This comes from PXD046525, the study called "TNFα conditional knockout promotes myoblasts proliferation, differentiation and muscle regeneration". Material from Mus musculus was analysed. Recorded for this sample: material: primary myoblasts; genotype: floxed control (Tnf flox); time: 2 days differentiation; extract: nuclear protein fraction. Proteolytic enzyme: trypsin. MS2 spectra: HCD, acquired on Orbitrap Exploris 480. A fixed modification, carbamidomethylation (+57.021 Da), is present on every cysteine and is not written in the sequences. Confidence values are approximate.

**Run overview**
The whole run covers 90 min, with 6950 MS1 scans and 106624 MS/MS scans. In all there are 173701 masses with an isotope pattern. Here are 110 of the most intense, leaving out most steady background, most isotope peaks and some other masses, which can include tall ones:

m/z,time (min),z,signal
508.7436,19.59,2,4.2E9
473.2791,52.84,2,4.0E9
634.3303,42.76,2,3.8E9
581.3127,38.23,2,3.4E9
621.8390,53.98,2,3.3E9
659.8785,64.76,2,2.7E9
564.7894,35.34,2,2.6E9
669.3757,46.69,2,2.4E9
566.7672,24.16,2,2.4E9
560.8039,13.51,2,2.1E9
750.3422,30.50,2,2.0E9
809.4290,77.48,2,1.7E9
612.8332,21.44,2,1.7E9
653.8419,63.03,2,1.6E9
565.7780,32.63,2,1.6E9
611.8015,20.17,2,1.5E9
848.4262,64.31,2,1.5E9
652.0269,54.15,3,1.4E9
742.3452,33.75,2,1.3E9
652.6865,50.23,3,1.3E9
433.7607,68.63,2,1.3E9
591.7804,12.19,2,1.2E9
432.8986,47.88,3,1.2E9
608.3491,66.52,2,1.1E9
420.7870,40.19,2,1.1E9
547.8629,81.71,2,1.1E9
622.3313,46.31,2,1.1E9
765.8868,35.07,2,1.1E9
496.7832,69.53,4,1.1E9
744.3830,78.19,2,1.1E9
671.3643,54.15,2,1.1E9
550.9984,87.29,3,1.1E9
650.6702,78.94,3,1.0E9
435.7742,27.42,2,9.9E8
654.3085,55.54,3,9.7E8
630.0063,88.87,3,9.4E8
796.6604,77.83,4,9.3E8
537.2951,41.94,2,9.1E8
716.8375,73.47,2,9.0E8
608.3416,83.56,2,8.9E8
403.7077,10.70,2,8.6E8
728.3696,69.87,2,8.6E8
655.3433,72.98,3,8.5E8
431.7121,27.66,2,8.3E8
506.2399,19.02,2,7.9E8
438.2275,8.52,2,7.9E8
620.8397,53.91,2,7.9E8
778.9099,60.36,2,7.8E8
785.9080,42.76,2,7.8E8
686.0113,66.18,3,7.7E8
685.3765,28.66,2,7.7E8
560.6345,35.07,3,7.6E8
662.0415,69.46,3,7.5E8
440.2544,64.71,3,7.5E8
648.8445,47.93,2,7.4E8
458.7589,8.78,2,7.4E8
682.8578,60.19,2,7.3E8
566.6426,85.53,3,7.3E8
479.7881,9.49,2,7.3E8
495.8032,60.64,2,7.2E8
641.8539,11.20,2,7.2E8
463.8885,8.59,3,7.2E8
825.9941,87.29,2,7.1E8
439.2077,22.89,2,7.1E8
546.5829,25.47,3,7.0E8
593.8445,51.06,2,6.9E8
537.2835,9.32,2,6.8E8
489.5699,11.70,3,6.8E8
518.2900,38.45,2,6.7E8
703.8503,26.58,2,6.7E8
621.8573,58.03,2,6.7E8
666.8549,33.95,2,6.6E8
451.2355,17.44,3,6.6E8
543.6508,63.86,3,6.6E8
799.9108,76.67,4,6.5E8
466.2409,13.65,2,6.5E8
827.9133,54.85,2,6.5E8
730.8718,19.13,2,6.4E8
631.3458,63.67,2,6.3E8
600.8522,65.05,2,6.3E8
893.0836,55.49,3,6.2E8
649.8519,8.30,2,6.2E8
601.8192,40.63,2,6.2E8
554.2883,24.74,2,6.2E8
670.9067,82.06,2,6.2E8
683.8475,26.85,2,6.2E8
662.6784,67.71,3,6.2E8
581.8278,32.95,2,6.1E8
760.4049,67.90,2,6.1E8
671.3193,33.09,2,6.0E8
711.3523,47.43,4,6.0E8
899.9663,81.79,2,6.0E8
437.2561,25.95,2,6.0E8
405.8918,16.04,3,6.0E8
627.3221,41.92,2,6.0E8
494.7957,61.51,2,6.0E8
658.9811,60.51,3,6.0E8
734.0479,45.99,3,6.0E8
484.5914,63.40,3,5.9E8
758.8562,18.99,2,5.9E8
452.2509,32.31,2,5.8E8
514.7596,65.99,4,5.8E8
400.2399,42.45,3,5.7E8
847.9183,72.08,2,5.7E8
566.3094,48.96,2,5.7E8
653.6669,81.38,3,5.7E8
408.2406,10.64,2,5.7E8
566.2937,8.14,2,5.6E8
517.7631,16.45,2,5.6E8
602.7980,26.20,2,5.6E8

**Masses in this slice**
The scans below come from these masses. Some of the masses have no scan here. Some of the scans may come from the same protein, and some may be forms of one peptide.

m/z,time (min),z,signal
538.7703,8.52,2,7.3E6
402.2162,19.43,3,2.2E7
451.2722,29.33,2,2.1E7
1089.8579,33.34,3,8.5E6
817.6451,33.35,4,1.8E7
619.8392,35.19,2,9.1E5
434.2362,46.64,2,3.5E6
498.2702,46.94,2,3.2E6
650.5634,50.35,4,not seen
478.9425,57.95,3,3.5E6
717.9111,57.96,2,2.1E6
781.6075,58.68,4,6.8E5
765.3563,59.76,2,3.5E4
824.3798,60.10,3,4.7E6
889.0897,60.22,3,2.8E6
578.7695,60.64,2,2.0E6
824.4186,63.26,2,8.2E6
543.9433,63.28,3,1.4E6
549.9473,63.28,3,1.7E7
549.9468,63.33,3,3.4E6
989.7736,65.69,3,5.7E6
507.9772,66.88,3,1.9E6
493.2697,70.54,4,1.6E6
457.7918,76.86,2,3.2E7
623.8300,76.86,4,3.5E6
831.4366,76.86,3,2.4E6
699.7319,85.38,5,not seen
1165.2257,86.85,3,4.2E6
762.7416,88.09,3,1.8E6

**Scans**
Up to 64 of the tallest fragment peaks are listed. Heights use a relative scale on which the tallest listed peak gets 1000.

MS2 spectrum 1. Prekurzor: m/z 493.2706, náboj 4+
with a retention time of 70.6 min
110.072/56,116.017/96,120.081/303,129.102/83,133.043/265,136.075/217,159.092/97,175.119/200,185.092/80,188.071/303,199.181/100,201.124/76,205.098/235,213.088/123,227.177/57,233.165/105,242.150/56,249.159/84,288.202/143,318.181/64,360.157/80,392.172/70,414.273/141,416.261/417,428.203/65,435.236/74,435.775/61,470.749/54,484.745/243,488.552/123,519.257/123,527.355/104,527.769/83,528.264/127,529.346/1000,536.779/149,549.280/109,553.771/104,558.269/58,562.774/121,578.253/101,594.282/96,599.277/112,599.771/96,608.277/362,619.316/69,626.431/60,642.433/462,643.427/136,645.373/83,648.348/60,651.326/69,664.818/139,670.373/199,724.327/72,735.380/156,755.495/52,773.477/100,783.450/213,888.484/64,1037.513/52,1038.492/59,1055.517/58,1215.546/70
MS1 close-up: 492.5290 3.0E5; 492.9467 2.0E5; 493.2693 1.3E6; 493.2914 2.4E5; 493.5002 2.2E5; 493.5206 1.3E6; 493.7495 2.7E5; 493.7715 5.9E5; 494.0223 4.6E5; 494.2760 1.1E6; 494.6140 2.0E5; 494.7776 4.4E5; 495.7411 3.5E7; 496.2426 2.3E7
Top hit: YKEHPEALSCLLLQLR
Reliability: 0.99
Explained peaks: 110.072 immonium H, 133.043 immonium C(cam), 136.075 immonium Y, 175.119 y1, 199.181 internal LL-CO, 201.124 internal LS, 227.177 internal LL, 242.150 internal LQ, 288.202 y2, 416.261 y3, 428.203 b7++, 484.745 b8++, 519.257 b9-H2O++, 528.264 b9++, 529.346 y4, 558.269 b4, 599.277 b10-H2O++, 608.277 b10++, 642.433 y5, 664.818 b11++, 1037.513 b9-H2O, 1038.492 b9-NH3, 1055.517 b9, 1215.546 b10

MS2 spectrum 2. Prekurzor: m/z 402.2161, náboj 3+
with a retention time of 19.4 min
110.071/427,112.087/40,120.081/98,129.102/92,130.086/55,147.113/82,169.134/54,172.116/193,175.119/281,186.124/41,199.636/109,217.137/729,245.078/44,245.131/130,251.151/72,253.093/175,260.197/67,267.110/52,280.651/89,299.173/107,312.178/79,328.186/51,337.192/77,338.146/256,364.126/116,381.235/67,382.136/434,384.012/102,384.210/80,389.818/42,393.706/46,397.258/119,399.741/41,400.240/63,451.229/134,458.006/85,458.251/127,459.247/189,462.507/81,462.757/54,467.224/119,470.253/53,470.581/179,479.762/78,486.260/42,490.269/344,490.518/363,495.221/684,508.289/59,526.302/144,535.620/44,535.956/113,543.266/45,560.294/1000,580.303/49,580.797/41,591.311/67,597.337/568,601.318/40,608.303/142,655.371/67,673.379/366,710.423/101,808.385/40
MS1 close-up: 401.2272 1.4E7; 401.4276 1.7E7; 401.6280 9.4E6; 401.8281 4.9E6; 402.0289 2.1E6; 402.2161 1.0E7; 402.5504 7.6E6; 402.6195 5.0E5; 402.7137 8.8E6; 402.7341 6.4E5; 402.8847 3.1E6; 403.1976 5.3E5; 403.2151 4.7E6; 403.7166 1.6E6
Top hit: HDELLAEHIK
Reliability: 0.99
Explained peaks: 110.071 immonium H, 129.102 y1-H2O, 130.086 y1-NH3, 147.113 y1, 253.093 b2, 260.197 y2, 299.173 y5++, 338.146 internal AEH, 364.126 b3-H2O, 382.136 b3, 397.258 y3, 451.229 internal LAEH, 467.224 a4, 495.221 b4, 508.289 y4-H2O, 526.302 y4, 580.303 y5-NH3, 597.337 y5, 608.303 b5, 710.423 y6, 808.385 b7

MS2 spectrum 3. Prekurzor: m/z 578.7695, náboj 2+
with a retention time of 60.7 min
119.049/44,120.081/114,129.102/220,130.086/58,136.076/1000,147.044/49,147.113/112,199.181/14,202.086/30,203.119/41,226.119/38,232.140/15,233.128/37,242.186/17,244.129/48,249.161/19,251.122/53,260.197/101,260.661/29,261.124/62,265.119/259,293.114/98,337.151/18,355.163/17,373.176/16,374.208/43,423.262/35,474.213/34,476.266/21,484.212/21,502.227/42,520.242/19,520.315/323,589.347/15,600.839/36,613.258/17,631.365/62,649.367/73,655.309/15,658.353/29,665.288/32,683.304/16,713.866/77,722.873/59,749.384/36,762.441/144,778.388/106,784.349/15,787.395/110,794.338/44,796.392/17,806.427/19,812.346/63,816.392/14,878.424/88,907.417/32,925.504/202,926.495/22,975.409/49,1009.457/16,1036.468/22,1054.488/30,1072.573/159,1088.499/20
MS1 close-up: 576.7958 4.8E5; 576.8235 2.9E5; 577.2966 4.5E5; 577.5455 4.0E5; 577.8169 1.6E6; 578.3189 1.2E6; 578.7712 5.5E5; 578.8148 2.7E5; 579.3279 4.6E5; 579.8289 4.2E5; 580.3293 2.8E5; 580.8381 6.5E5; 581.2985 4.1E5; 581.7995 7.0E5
Top hit: FMECLMIGR
Reliability: 0.90
Explained peaks: 120.081 immonium F, 232.140 y2, 251.122 a2, 476.266 y4, 589.347 y5, 749.384 y6, 878.424 y7, 1009.457 y8
Likely also present: YEEDKFYLEPYLK, charge 3, m/z 579.62; its peaks: 147.113 y1, 260.197 y2, 293.114 b2, 423.262 y3, 520.315 y4, 762.441 y6, 812.346 b6, 925.504 y7, 975.409 b7, 1072.573 y8, 1088.499 b8

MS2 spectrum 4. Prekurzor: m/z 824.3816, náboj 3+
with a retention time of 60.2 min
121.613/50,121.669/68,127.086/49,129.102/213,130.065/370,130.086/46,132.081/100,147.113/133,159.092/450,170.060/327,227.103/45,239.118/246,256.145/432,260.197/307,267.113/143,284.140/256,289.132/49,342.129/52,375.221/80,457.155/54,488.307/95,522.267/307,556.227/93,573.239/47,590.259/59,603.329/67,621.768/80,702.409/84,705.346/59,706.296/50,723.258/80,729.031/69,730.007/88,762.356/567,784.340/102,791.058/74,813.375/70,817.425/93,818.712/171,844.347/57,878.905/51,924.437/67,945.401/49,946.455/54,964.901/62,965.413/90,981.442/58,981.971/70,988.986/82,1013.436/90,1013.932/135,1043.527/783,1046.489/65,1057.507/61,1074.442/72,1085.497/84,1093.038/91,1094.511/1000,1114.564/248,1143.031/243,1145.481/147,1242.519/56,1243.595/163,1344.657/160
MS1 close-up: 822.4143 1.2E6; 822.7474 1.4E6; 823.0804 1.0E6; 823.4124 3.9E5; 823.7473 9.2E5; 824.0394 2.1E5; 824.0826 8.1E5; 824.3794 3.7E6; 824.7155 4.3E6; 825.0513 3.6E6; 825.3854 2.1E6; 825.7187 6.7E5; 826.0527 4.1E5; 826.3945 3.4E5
Top hit: WPPEDDVCKTEAPEDVDLDLK
Reliability: 0.99
Explained peaks: 129.102 y1-H2O, 130.086 y1-NH3, 147.113 y1, 159.092 immonium W, 227.103 internal PE, 256.145 a2, 260.197 y2, 284.140 b2, 289.132 internal CK, 342.129 internal PED, 375.221 y3, 457.155 internal PEDD, 488.307 y4, 522.267 y9++, 556.227 internal PEDDV, 603.329 y5, 702.409 y6, 706.296 b12-NH3++, 730.007 y19+++, 762.356 y20+++, 817.425 y7, 818.712 precursor-NH3+++, 946.455 y8, 981.442 y17++, 1043.527 y9, 1085.497 y19-H2O++, 1094.511 y19++, 1114.564 y10, 1143.031 y20++, 1243.595 y11, 1344.657 y12

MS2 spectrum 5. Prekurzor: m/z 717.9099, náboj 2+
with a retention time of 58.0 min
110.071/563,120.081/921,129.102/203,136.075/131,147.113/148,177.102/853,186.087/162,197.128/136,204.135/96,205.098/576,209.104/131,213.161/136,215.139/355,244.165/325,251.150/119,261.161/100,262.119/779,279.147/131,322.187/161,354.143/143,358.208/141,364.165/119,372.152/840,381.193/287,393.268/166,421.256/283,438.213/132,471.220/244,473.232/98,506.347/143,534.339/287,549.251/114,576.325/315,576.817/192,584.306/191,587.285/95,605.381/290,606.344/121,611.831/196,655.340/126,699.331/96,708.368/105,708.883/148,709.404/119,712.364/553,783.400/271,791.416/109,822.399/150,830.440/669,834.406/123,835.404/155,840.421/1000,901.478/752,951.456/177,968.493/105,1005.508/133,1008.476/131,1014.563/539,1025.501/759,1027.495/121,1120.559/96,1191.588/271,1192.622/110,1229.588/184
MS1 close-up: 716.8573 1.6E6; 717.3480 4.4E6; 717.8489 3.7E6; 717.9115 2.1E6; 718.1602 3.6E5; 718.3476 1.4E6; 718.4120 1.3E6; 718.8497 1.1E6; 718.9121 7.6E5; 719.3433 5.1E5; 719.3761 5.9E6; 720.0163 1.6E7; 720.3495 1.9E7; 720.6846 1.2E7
Top hit: VLAHLAPLFDNPK
Reliability: 0.99
Explained peaks: 110.071 immonium H, 120.081 immonium F, 129.102 y1-H2O, 147.113 y1, 213.161 b2, 244.165 y2, 322.187 internal LAH, 358.208 y3, 421.256 b4, 473.232 y4, 506.347 a5, 534.339 b5, 587.285 internal PLFDN, 605.381 b6, 611.831 y11++, 709.404 precursor-NH3++, 830.440 y7, 901.478 y8, 1014.563 y9
Likely also present: GFGFGQGAGALVHSE, charge 2, m/z 717.35; its peaks: 205.098 b2, 262.119 b3, 372.152 y3, 471.220 y4, 584.306 y5, 655.340 y6, 712.364 y7, 783.400 y8, 840.421 y9, 1025.501 y11, 1229.588 y13

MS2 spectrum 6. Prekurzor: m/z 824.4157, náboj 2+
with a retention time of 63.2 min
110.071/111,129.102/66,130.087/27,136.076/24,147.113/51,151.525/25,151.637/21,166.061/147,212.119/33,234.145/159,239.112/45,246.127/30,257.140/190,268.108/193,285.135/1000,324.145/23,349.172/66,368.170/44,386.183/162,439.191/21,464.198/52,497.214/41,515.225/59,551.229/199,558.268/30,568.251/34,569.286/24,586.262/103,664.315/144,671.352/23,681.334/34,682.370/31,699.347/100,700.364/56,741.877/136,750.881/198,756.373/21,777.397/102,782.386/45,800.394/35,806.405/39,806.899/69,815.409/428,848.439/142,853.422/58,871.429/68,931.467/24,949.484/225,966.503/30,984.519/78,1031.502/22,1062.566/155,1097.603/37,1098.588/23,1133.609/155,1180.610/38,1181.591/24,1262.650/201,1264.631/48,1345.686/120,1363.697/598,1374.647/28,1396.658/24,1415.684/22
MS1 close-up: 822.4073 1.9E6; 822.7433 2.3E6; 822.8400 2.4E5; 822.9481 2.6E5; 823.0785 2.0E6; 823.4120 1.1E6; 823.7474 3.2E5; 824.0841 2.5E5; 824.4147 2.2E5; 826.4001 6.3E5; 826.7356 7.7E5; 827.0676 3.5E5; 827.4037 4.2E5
Top hit: FHTEALTALLSDDSK
Reliability: 0.99
Explained peaks: 110.071 immonium H, 129.102 y1-H2O, 130.087 y1-NH3, 147.113 y1, 234.145 y2, 239.112 internal HT, 257.140 a2, 285.135 b2, 349.172 y3, 368.170 b3-H2O, 386.183 b3, 439.191 internal HTEA, 464.198 y4, 497.214 b4-H2O, 515.225 b4, 551.229 y5, 558.268 a5, 568.251 b5-H2O, 586.262 b5, 664.315 y6, 671.352 a6, 681.334 b6-H2O, 699.347 b6, 741.877 y14-H2O++, 750.881 y14++, 777.397 y7, 782.386 b7-H2O, 800.394 b7, 815.409 precursor-H2O++, 848.439 y8, 853.422 b8-H2O, 871.429 b8, 931.467 y9-H2O, 949.484 y9, 966.503 b9-H2O, 984.519 b9, 1062.566 y10, 1097.603 b10, 1133.609 y11, 1262.650 y12, 1345.686 y13-H2O, 1363.697 y13

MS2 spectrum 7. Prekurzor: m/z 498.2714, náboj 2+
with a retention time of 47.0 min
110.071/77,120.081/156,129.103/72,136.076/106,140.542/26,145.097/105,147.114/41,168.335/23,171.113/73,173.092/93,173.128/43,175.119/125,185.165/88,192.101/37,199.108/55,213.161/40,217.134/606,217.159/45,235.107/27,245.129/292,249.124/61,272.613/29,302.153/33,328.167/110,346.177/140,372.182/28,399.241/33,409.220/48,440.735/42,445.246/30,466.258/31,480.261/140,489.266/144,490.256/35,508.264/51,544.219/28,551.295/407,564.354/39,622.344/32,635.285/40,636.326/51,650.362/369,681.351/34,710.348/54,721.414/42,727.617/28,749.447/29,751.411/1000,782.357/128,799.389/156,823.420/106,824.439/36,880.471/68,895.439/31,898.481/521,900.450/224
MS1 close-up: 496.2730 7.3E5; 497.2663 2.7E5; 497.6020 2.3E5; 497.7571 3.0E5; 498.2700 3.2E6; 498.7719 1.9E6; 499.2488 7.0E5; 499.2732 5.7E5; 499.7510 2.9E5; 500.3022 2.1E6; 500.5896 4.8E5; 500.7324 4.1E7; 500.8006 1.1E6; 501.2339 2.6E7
Top hit: PFTVAASFR
Reliability: 0.99
Explained peaks: 120.081 immonium F, 171.113 internal VA, 175.119 y1, 217.134 a2, 235.107 internal SF, 245.129 b2, 249.124 internal FT, 328.167 b3-H2O, 346.177 b3, 409.220 y3, 440.735 y8-H2O++, 445.246 b4, 480.261 y4, 489.266 precursor-H2O++, 551.295 y5, 650.362 y6, 751.411 y7, 880.471 y8-H2O, 898.481 y8

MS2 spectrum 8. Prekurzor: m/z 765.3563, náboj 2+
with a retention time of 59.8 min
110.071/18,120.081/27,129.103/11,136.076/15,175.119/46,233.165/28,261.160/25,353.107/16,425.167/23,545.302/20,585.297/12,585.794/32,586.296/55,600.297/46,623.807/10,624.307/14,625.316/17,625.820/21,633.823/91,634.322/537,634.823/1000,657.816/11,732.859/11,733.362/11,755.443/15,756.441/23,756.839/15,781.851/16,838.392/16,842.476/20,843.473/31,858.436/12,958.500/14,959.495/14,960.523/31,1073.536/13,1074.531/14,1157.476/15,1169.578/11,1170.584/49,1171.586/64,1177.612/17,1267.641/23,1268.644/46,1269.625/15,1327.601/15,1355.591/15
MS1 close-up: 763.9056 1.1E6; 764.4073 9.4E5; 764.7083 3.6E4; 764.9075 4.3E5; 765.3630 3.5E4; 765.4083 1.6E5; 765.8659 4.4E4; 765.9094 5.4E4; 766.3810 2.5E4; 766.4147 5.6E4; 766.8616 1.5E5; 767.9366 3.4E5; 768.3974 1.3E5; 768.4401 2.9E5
Top hit: not identified

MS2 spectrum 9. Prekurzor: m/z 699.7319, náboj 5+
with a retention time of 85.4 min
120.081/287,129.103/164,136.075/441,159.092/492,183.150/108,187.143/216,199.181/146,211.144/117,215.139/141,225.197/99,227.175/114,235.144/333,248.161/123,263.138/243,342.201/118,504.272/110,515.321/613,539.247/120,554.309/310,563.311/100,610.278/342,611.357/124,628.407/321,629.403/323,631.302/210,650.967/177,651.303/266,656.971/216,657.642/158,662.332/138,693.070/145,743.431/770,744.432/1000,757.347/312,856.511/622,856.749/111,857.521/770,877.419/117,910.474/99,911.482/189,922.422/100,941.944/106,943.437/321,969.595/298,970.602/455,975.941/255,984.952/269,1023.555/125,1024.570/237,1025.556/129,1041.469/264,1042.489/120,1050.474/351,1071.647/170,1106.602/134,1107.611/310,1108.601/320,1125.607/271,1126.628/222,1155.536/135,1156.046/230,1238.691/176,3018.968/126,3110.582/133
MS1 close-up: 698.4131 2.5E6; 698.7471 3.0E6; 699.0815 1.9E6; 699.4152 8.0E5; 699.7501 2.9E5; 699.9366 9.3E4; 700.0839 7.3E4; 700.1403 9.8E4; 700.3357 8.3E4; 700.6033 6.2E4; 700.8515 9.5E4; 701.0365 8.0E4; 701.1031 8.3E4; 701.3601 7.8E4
Top hit: SHFTDKETGQEHELIESMPLLEWFAN(deam)NYK
Reliability: 0.40
Other possibilities: SHFTDKETGQEHELIESMPLLEWFANN(deam)YK [0.25]
The peaks do not settle the modification site.
Explained peaks under the best match: 120.081 immonium F, 129.103 y1-H2O, 136.075 immonium Y, 159.092 immonium W, 539.247 y4, 610.278 y5, 656.971 b17+++, 757.347 y6, 943.437 y7, 975.941 b17-H2O++, 984.952 b17++, 1041.469 b18-H2O++, 1050.474 b18++, 1155.536 b20++, 1156.046 b20++ 13C

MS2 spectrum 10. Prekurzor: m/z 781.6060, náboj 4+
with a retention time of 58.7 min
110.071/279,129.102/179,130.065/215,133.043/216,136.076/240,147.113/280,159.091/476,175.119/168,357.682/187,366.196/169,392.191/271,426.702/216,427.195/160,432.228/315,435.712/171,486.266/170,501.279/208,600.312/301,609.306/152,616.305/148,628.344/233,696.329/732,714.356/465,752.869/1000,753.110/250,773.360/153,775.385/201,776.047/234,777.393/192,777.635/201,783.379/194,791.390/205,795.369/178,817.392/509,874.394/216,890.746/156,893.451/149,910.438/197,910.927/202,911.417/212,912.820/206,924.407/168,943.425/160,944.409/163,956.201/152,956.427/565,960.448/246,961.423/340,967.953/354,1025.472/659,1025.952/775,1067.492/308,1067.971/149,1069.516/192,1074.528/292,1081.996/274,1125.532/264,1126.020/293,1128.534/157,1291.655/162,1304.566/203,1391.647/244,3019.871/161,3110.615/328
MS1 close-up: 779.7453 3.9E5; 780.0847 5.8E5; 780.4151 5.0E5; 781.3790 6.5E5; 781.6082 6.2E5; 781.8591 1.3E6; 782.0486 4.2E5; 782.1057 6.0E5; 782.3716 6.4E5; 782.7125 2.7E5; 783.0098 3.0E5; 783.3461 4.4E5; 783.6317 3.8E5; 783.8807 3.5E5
Top hit: RLSENNCSLDDWEIGAGHLSSSAFNSEK
Reliability: 0.99
Explained peaks: 110.071 immonium H, 129.102 y1-H2O, 133.043 immonium C(cam), 147.113 y1, 159.091 immonium W, 357.682 b6++, 486.266 b4, 600.312 b5, 696.329 y14++, 714.356 b6, 752.869 y15++, 817.392 y16++, 874.394 b7, 910.438 y17++, 956.427 y9, 961.423 b8, 967.953 y18++, 1025.472 y19++, 1069.516 y10, 1081.996 y20++, 1125.532 y21++, 1304.566 b11, 1391.647 y14

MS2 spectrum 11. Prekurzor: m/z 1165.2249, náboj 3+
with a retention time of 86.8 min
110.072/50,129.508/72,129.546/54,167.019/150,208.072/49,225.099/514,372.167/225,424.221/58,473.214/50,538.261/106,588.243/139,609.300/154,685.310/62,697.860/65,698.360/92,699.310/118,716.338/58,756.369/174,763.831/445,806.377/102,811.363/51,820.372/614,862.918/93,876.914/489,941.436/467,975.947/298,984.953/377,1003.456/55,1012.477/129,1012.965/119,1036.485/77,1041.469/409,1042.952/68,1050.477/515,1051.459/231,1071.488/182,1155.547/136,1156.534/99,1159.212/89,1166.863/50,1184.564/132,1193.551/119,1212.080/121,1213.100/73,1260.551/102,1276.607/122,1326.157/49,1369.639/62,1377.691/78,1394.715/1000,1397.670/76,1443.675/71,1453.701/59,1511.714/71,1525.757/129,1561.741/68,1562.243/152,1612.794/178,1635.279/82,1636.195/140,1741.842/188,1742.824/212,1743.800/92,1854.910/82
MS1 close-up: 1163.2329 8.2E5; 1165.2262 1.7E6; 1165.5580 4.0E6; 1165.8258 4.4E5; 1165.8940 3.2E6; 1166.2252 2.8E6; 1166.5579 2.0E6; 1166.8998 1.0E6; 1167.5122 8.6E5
Top hit: SHFTDKETGQEHELIESMPLLEWFANNYK
Reliability: 0.99
Explained peaks: 110.072 immonium H, 225.099 b2, 372.167 b3, 424.221 y3, 473.214 b4, 538.261 y4, 588.243 b5, 609.300 y5, 697.860 y11++, 698.360 y11++ 13C, 699.310 b12++, 716.338 b6, 756.369 y6, 763.831 b13++, 811.363 b14-H2O++, 820.372 b14++, 876.914 b15++, 941.436 b16++, 975.947 b17-H2O++, 984.953 b17++, 1003.456 b9, 1041.469 b18-H2O++, 1050.477 b18++, 1071.488 y8, 1155.547 b20++, 1159.212 precursor-H2O+++, 1184.564 y9, 1212.080 b21++, 1260.551 b11, 1276.607 b22++, 1369.639 b23++, 1377.691 y11-NH3, 1394.715 y11, 1453.701 y24++, 1525.757 y12, 1561.741 y26++, 1562.243 y26++ 13C, 1612.794 y13, 1635.279 y27++, 1741.842 y14, 1854.910 y15

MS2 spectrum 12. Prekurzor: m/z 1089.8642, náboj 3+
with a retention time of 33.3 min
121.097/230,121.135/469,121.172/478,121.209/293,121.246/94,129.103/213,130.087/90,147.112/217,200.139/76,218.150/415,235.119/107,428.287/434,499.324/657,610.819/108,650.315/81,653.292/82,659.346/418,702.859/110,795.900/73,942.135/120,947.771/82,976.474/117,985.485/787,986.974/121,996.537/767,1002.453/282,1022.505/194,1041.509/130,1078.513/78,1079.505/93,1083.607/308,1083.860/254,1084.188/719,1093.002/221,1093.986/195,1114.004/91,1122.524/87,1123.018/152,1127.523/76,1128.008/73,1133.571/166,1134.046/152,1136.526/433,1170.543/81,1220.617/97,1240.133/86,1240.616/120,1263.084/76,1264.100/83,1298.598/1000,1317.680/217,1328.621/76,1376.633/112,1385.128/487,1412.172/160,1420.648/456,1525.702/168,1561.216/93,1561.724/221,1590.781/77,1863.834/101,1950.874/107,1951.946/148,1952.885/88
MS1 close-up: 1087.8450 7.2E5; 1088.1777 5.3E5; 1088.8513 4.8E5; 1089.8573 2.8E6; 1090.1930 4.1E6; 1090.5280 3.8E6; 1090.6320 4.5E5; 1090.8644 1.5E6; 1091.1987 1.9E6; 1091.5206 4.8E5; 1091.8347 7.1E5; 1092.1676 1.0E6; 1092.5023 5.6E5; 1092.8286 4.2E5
Top hit: SDNEETLGRPAQPPNAGESPHSPGVEDAPIAK
Reliability: 0.90
Explained peaks: 129.103 y1-H2O, 130.087 y1-NH3, 147.112 y1, 200.139 y2-H2O, 218.150 y2, 235.119 internal PH, 428.287 y4, 499.324 y5, 610.819 y12++, 659.346 y13++, 702.859 y14++, 795.900 y16++, 976.474 y20-H2O++, 985.485 y20++, 996.537 y10, 1002.453 b9, 1022.505 y30+++, 1083.860 precursor-H2O+++, 1084.188 precursor-NH3+++, 1093.002 b21++, 1127.523 b22-H2O++, 1128.008 b22-NH3++, 1133.571 y23++, 1136.526 b22++, 1170.543 b11, 1220.617 y12, 1240.133 y25++, 1263.084 b25++, 1298.598 b12, 1317.680 y13, 1376.633 b27-NH3++, 1385.128 b27++, 1420.648 b28++, 1525.702 b30++, 1561.216 b31++, 1561.724 b31++ 13C, 1590.781 y16, 1863.834 b18, 1950.874 b19, 1951.946 y20-H2O

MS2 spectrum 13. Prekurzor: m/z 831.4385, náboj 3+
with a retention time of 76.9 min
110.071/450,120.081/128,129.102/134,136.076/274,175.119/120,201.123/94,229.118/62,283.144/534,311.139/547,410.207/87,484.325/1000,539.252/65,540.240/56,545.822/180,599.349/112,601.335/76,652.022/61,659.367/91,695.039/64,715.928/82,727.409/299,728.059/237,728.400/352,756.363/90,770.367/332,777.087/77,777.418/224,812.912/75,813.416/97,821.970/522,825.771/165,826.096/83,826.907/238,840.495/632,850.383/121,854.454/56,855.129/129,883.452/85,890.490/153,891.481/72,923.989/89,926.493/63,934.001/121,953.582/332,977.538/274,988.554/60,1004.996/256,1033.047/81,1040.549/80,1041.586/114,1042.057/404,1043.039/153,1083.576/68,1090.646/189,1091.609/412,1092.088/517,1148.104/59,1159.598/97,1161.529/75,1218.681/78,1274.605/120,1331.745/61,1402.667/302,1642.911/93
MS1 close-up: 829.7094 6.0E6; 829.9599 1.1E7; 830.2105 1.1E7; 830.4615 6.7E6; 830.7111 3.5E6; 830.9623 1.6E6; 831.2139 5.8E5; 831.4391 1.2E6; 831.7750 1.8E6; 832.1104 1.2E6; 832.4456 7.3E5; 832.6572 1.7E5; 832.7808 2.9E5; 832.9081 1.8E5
Top hit: YFVESSHPDVIQHLLQDPVIR
Reliability: 0.99
Explained peaks: 110.071 immonium H, 120.081 immonium F, 136.076 immonium Y, 175.119 y1, 201.123 internal VE-CO, 229.118 internal VE, 283.144 a2, 311.139 b2, 410.207 b3, 484.325 y4, 539.252 b4, 545.822 y9++, 599.349 y5, 601.335 y10-NH3++, 695.039 y18+++, 715.928 y12++, 727.409 y6, 728.059 y19+++, 728.400 y19+++ 13C, 770.367 b13++, 777.087 y20+++, 821.970 y14++, 825.771 precursor-NH3+++, 826.907 b14++, 840.495 y7, 850.383 b7, 883.452 b15++, 890.490 y15++, 934.001 y16++, 953.582 y8, 977.538 y17++, 1004.996 b17++, 1033.047 y18-H2O++, 1042.057 y18++, 1090.646 y9, 1159.598 b20++, 1161.529 b10, 1218.681 y10, 1274.605 b11, 1402.667 b12, 1642.911 y14

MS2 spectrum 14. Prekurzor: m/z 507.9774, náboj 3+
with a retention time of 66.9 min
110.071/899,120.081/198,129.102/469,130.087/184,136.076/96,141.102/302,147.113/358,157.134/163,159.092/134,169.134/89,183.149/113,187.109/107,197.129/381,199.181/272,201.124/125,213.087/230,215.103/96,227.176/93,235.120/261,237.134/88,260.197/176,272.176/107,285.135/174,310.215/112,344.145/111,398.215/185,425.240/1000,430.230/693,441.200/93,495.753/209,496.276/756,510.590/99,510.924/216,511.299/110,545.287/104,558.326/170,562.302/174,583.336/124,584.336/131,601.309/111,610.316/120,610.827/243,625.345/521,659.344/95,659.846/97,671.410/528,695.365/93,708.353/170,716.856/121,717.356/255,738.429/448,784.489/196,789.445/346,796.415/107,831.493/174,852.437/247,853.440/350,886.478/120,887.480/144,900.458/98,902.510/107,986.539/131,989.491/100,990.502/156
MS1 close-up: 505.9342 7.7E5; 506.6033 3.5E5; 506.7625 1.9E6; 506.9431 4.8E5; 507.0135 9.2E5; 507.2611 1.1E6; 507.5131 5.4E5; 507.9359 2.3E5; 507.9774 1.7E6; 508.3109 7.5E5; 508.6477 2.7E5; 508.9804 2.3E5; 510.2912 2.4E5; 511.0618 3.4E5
Top hit: HFILNLILKPGEK
Reliability: 0.99
Explained peaks: 110.071 immonium H, 120.081 immonium F, 129.102 y1-H2O, 130.087 y1-NH3, 147.113 y1, 285.135 b2, 398.215 b3, 430.230 y4, 511.299 b4, 558.326 y5, 625.345 b5, 671.410 y6, 738.429 b6, 784.489 y7

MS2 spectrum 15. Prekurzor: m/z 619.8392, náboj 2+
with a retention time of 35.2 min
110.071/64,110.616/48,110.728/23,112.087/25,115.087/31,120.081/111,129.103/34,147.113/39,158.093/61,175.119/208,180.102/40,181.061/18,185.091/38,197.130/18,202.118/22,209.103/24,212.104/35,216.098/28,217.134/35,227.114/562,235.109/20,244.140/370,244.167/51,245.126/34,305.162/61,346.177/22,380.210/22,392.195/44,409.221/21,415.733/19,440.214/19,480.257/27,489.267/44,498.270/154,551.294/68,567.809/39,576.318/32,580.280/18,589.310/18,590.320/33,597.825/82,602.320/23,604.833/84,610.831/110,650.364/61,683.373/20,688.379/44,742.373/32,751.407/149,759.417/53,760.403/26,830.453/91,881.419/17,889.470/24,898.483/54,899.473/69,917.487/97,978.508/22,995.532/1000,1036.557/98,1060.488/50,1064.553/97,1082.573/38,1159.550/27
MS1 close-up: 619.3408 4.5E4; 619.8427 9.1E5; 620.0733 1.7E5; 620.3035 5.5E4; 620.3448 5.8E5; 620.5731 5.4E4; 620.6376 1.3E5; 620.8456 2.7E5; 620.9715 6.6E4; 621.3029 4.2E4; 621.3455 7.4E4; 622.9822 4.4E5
Relative to scan 7, the neutral mass is about 243.14 Da heavier. Recurring here: that scan's y1, y3, y4, y5, y6, y7 and y8. Shifted by that mass: that scan's b3 to 589.310 (b5 here), b4 to 688.379 (b6 here).
Top hit: SRPFTVAASFR
Reliability: 0.99
Explained peaks: 112.087 immonium R-NH3, 120.081 immonium F, 158.093 y1-NH3, 175.119 y1, 227.114 b2-NH3, 235.109 internal SF, 244.140 b2, 305.162 y2-NH3, 346.177 internal PFT, 380.210 b7++, 392.195 y3-NH3, 409.221 y3, 415.733 b8++, 480.257 y4, 489.267 y9-H2O++, 498.270 y9++, 551.294 y5, 567.809 y10-NH3++, 576.318 y10++, 589.310 b5, 610.831 precursor-H2O++, 650.364 y6, 688.379 b6, 751.407 y7, 759.417 b7, 830.453 b8, 898.483 y8, 899.473 b9-H2O, 917.487 b9, 978.508 y9-NH3, 995.532 y9, 1036.557 a10, 1064.553 b10

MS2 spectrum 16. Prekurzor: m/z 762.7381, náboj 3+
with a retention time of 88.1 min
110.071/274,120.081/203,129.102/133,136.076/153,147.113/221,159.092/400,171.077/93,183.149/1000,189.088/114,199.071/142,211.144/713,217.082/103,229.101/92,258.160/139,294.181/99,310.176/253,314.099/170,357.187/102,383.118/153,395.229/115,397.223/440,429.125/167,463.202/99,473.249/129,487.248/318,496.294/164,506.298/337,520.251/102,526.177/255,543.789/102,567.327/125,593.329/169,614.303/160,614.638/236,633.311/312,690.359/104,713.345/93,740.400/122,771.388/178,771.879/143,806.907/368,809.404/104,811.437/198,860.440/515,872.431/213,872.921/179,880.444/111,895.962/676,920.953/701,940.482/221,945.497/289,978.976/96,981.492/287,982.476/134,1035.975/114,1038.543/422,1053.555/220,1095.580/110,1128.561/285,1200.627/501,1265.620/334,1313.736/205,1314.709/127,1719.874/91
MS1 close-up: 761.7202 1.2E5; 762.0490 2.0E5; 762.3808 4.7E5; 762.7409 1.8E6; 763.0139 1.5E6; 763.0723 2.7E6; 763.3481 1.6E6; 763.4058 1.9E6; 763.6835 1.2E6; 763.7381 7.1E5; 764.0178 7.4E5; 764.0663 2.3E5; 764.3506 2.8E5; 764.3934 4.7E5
Top hit: PLWVAPDGHIFLEAFSPVYK
Reliability: 0.99
Explained peaks: 110.071 immonium H, 120.081 immonium F, 129.102 y1-H2O, 136.076 immonium Y, 147.113 y1, 159.092 immonium W, 183.149 a2, 211.144 b2, 310.176 y2, 397.223 b3, 487.248 b9++, 496.294 b4, 506.298 y4, 520.251 internal PDGHI, 543.789 b10++, 567.327 b5, 593.329 y5, 740.400 y6, 811.437 y7, 860.440 y15++, 895.962 y16++, 940.482 y8, 945.497 y17++, 1038.543 y18++, 1053.555 y9, 1200.627 y10, 1719.874 y15

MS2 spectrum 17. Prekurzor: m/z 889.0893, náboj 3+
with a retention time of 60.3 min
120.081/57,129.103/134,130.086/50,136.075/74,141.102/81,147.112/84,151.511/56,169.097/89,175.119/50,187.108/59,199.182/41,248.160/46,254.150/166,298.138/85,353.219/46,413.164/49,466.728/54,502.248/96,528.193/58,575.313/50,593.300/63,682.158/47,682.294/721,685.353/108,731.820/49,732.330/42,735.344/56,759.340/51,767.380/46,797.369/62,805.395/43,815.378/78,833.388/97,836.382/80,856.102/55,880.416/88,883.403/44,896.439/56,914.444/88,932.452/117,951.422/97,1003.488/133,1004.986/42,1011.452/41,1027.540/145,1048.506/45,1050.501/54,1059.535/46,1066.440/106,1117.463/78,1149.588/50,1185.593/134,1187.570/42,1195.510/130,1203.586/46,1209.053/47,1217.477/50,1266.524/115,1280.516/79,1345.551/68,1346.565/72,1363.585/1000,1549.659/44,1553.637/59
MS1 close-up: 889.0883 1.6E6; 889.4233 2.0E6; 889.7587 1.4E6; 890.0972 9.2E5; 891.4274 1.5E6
Top hit: VSTTEN(deam)SLVALSVPAEDDTCNSQVK
Reliability: 0.95
Explained peaks: 129.103 y1-H2O, 130.086 y1-NH3, 147.112 y1, 169.097 b2-H2O, 187.108 b2, 298.138 internal PAE, 413.164 internal PAED, 528.193 internal PAEDD, 575.313 y5, 682.294 y12++, 731.820 y13++, 735.344 y6, 805.395 a8, 815.378 b8-H2O, 833.388 b8, 836.382 y7, 883.403 precursor-NH3+++, 914.444 b9-H2O, 932.452 b9, 951.422 y8, 1003.488 b10, 1066.440 y9, 1185.593 b12-H2O, 1195.510 y10, 1266.524 y11, 1345.551 y12-H2O, 1346.565 y12-NH3, 1363.585 y12, 1549.659 y14

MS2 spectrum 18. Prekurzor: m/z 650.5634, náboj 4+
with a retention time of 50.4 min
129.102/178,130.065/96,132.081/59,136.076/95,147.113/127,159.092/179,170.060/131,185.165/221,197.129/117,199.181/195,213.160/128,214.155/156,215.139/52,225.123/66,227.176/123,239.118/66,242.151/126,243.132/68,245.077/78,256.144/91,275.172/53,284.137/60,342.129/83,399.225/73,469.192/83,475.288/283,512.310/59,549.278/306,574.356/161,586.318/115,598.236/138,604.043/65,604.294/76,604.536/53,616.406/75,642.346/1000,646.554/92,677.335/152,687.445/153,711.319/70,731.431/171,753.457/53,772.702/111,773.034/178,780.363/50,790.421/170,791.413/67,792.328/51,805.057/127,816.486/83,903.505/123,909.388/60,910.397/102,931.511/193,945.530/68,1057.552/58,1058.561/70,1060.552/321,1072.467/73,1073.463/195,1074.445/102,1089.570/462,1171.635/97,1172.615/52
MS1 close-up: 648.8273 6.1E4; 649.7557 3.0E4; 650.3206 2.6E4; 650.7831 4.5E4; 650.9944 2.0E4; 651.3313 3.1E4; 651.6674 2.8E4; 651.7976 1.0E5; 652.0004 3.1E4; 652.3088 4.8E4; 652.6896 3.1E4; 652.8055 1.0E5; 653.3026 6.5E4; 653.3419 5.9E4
Compared with scan 4, the neutral mass is about 128.10 Da heavier. The peaks in common include scan 4's b2 and y1. Moved by the same mass, divided by the ion's charge: that scan's y4 to 616.406 (y5 here), y5 to 731.431 (y6 here), y7 to 945.530 (y8 here), y9 to 1171.635 (y10 here), y9++ to 586.318 (y10++ here).
Top hit: WPPEDDVCKTEAPEDVDLDLKK
Reliability: 0.90
Explained peaks: 129.102 y1-H2O, 147.113 y1, 159.092 immonium W, 256.144 a2, 284.137 b2, 586.318 y10++, 604.043 y21++++, 604.294 y21++++ 13C, 616.406 y5, 731.431 y6, 772.702 y20+++, 773.034 y20+++ 13C, 805.057 y21+++, 945.530 y8, 1057.552 y9-NH3, 1058.561 y9-NH3 13C, 1171.635 y10
Likely also present: QLEDELVSLQK, charge 2, m/z 651.35; its peaks: 242.151 b2, 275.172 y2, 475.288 y4, 574.356 y5, 687.445 y6, 816.486 y7, 931.511 y8, 1060.552 y9

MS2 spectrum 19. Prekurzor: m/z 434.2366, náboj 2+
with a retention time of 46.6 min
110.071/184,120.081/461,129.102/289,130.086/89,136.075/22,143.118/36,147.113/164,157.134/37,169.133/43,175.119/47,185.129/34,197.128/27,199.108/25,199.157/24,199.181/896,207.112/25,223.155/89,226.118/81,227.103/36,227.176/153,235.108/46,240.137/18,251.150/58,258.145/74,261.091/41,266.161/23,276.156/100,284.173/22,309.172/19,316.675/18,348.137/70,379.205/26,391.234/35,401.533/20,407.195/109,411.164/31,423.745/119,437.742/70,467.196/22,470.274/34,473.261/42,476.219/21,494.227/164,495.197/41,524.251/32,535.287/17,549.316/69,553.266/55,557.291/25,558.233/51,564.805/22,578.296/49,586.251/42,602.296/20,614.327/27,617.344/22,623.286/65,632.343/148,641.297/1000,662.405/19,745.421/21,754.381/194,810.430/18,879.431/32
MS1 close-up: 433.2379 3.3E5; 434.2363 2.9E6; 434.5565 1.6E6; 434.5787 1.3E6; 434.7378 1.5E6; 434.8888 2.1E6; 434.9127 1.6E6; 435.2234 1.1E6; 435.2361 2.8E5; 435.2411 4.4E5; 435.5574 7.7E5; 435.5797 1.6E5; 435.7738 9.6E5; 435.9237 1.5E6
Top hit: LIFSMEK
Reliability: 0.99
Explained peaks: 120.081 immonium F, 129.102 y1-H2O, 130.086 y1-NH3, 147.113 y1, 199.181 a2, 207.112 internal FS-CO, 227.176 b2, 235.108 internal FS, 258.145 y2-H2O, 261.091 internal ME, 276.156 y2, 407.195 y3, 476.219 y4-H2O, 494.227 y4, 623.286 y5-H2O, 641.297 y5, 754.381 y6

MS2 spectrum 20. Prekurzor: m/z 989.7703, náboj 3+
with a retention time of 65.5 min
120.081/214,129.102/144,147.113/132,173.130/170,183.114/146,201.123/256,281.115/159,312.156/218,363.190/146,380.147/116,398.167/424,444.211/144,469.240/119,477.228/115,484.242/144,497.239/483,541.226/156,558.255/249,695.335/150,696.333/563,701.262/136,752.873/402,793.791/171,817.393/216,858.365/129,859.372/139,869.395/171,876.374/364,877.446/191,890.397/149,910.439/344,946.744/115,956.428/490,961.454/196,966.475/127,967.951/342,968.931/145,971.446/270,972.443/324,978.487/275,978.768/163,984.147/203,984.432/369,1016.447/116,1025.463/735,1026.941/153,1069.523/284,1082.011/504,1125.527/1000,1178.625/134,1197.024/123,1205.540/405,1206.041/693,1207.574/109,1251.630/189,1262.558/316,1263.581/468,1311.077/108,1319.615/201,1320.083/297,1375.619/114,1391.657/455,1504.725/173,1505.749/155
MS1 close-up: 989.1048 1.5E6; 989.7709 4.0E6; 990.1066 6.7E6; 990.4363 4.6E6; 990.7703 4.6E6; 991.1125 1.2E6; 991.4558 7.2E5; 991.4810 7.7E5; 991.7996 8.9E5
Compared with scan 10, the neutral mass is about 156.11 Da lighter. Shared peaks include scan 10's y14++, y15++, y16++, y17++, y18++, y19++, y20++ and y21++. Shifted by that mass: that scan's b5 to 444.211 (b4 here), b6 to 558.255 (b5 here).
Top hit: LSENNCSLDDWEIGAGHLSSSAFNSEK
Reliability: 0.90
Explained peaks: 120.081 immonium F, 129.102 y1-H2O, 147.113 y1, 173.130 a2, 183.114 b2-H2O, 201.123 b2, 312.156 b3-H2O, 363.190 y3, 444.211 b4, 477.228 y4, 541.226 b5-NH3, 558.255 b5, 695.335 y6, 696.333 y14++, 701.262 b6-NH3, 752.873 y15++, 817.393 y16++, 869.395 y8, 910.439 y17++, 956.428 y9, 967.951 y18++, 1016.447 y19-H2O++, 1025.463 y19++, 1069.523 y10, 1082.011 y20++, 1125.527 y21++, 1197.024 y22-NH3++, 1205.540 y22++, 1206.041 y22++ 13C, 1262.558 y23++, 1263.581 y12, 1311.077 y24-NH3++, 1391.657 y14, 1504.725 y15

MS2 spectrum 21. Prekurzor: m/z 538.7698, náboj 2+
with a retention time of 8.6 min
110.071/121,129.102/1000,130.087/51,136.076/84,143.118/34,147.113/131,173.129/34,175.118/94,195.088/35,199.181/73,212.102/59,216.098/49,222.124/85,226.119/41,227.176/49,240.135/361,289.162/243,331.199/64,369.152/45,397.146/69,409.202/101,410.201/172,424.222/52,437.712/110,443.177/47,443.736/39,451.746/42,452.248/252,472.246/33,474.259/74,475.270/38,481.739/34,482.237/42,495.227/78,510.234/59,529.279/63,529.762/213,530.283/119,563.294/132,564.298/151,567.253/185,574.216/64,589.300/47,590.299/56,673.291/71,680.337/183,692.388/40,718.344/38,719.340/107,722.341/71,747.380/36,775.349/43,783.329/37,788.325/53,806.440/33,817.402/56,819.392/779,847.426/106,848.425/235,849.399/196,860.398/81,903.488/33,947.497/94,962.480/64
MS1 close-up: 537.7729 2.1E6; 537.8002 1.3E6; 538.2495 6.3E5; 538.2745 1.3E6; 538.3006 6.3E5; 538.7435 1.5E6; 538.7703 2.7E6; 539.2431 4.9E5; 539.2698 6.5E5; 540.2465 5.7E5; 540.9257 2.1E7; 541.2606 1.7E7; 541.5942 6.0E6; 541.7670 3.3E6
Top hit: EKPSEEMVK
Reliability: 0.99
Explained peaks: 129.102 y1-H2O, 130.087 y1-NH3, 147.113 y1, 240.135 b2-H2O, 410.201 y7++, 424.222 b4-H2O, 443.177 internal PSEE, 529.762 precursor-H2O++, 574.216 internal PSEEM, 673.291 internal PSEEMV, 722.341 y6, 819.392 y7, 947.497 y8

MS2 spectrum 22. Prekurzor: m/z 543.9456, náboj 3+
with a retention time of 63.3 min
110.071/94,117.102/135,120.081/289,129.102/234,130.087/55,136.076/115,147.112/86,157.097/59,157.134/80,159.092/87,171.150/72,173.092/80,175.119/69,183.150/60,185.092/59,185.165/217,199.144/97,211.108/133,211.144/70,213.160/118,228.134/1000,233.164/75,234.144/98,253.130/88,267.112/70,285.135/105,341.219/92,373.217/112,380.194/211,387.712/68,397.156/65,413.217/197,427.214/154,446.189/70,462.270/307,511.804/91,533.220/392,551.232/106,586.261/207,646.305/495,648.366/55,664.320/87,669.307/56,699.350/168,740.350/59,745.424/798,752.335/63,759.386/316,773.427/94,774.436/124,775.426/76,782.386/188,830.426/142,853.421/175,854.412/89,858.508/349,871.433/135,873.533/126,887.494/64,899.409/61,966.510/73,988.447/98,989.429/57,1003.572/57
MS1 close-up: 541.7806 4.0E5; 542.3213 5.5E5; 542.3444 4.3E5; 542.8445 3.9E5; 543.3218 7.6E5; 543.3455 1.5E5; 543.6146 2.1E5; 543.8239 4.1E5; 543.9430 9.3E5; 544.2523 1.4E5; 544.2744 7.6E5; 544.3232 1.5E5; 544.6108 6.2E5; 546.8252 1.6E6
Top hit: unknown

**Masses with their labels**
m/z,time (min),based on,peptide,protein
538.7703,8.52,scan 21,EKPSEEMVK,Ints3
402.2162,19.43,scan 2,HDELLAEHIK,Ints3
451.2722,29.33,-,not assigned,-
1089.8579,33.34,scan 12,SDNEETLGRPAQPPNAGESPHSPGVEDAPIAK,Lima1
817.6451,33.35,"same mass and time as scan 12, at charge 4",SDNEETLGRPAQPPNAGESPHSPGVEDAPIAK,Lima1
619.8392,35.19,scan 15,SRPFTVAASFR,Lima1
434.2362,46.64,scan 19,LIFSMEK,Odr4
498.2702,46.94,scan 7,PFTVAASFR,Lima1
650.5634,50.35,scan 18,WPPEDDVCKTEAPEDVDLDLKK,Lima1
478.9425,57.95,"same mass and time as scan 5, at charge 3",VLAHLAPLFDNPK,Ints3
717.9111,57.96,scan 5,VLAHLAPLFDNPK,Ints3
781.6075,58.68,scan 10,RLSENNCSLDDWEIGAGHLSSSAFNSEK,Lima1
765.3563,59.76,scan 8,not assigned,-
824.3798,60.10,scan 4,WPPEDDVCKTEAPEDVDLDLK,Lima1
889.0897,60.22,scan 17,VSTTEN(deam)SLVALSVPAEDDTCNSQVK,Lima1
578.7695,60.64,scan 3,FMECLMIGR,Ints3
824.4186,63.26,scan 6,FHTEALTALLSDDSK,Etf1
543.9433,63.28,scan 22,not assigned,-
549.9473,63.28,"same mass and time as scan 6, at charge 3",FHTEALTALLSDDSK,Etf1
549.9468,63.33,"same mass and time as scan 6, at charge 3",FHTEALTALLSDDSK,Etf1
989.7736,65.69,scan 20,LSENNCSLDDWEIGAGHLSSSAFNSEK,Lima1
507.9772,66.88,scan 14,HFILNLILKPGEK,Tmem131
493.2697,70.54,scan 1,YKEHPEALSCLLLQLR,Ints3
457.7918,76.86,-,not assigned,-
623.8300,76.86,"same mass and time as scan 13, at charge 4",YFVESSHPDVIQHLLQDPVIR,Ercc3
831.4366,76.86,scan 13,YFVESSHPDVIQHLLQDPVIR,Ercc3
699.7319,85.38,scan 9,SHFTDKETGQEHELIESMPLLEWFAN(deam)NYK (only a guess),"Etf1, if the peptide is right"
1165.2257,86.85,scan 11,SHFTDKETGQEHELIESMPLLEWFANNYK,Etf1
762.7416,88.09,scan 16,PLWVAPDGHIFLEAFSPVYK,Ercc3

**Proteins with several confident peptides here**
- Scans 1, 2, 3, 5 and 21: 5 peptides of Integrator complex subunit 3 (Ints3, Q7TPD0). These scans cover residues 243-251, 467-479, 832-847, 849-857 and 882-891 of its 1041 residues.
- Scans 4, 7, 10, 12, 15, 17, 18 and 20: 8 peptides of LIM domain and actin-binding protein 1 (Lima1, Q9ERG0). These scans cover residues 223-250, 323-347, 467-498, 554-575 and 586-596 of its 753 residues.
- Scans 6 and 11: 2 peptides of Eukaryotic peptide chain release factor subunit 1 (Etf1, Q8BWY3). These scans cover residues 131-145 and 355-383 of its 437 residues. Scan 9 may belong here too.
- Scans 13 and 16: 2 peptides of General transcription and DNA repair factor IIH helicase/translocase subunit XPB (Ercc3, P49135). These scans cover residues 75-94 and 175-195 of its 783 residues.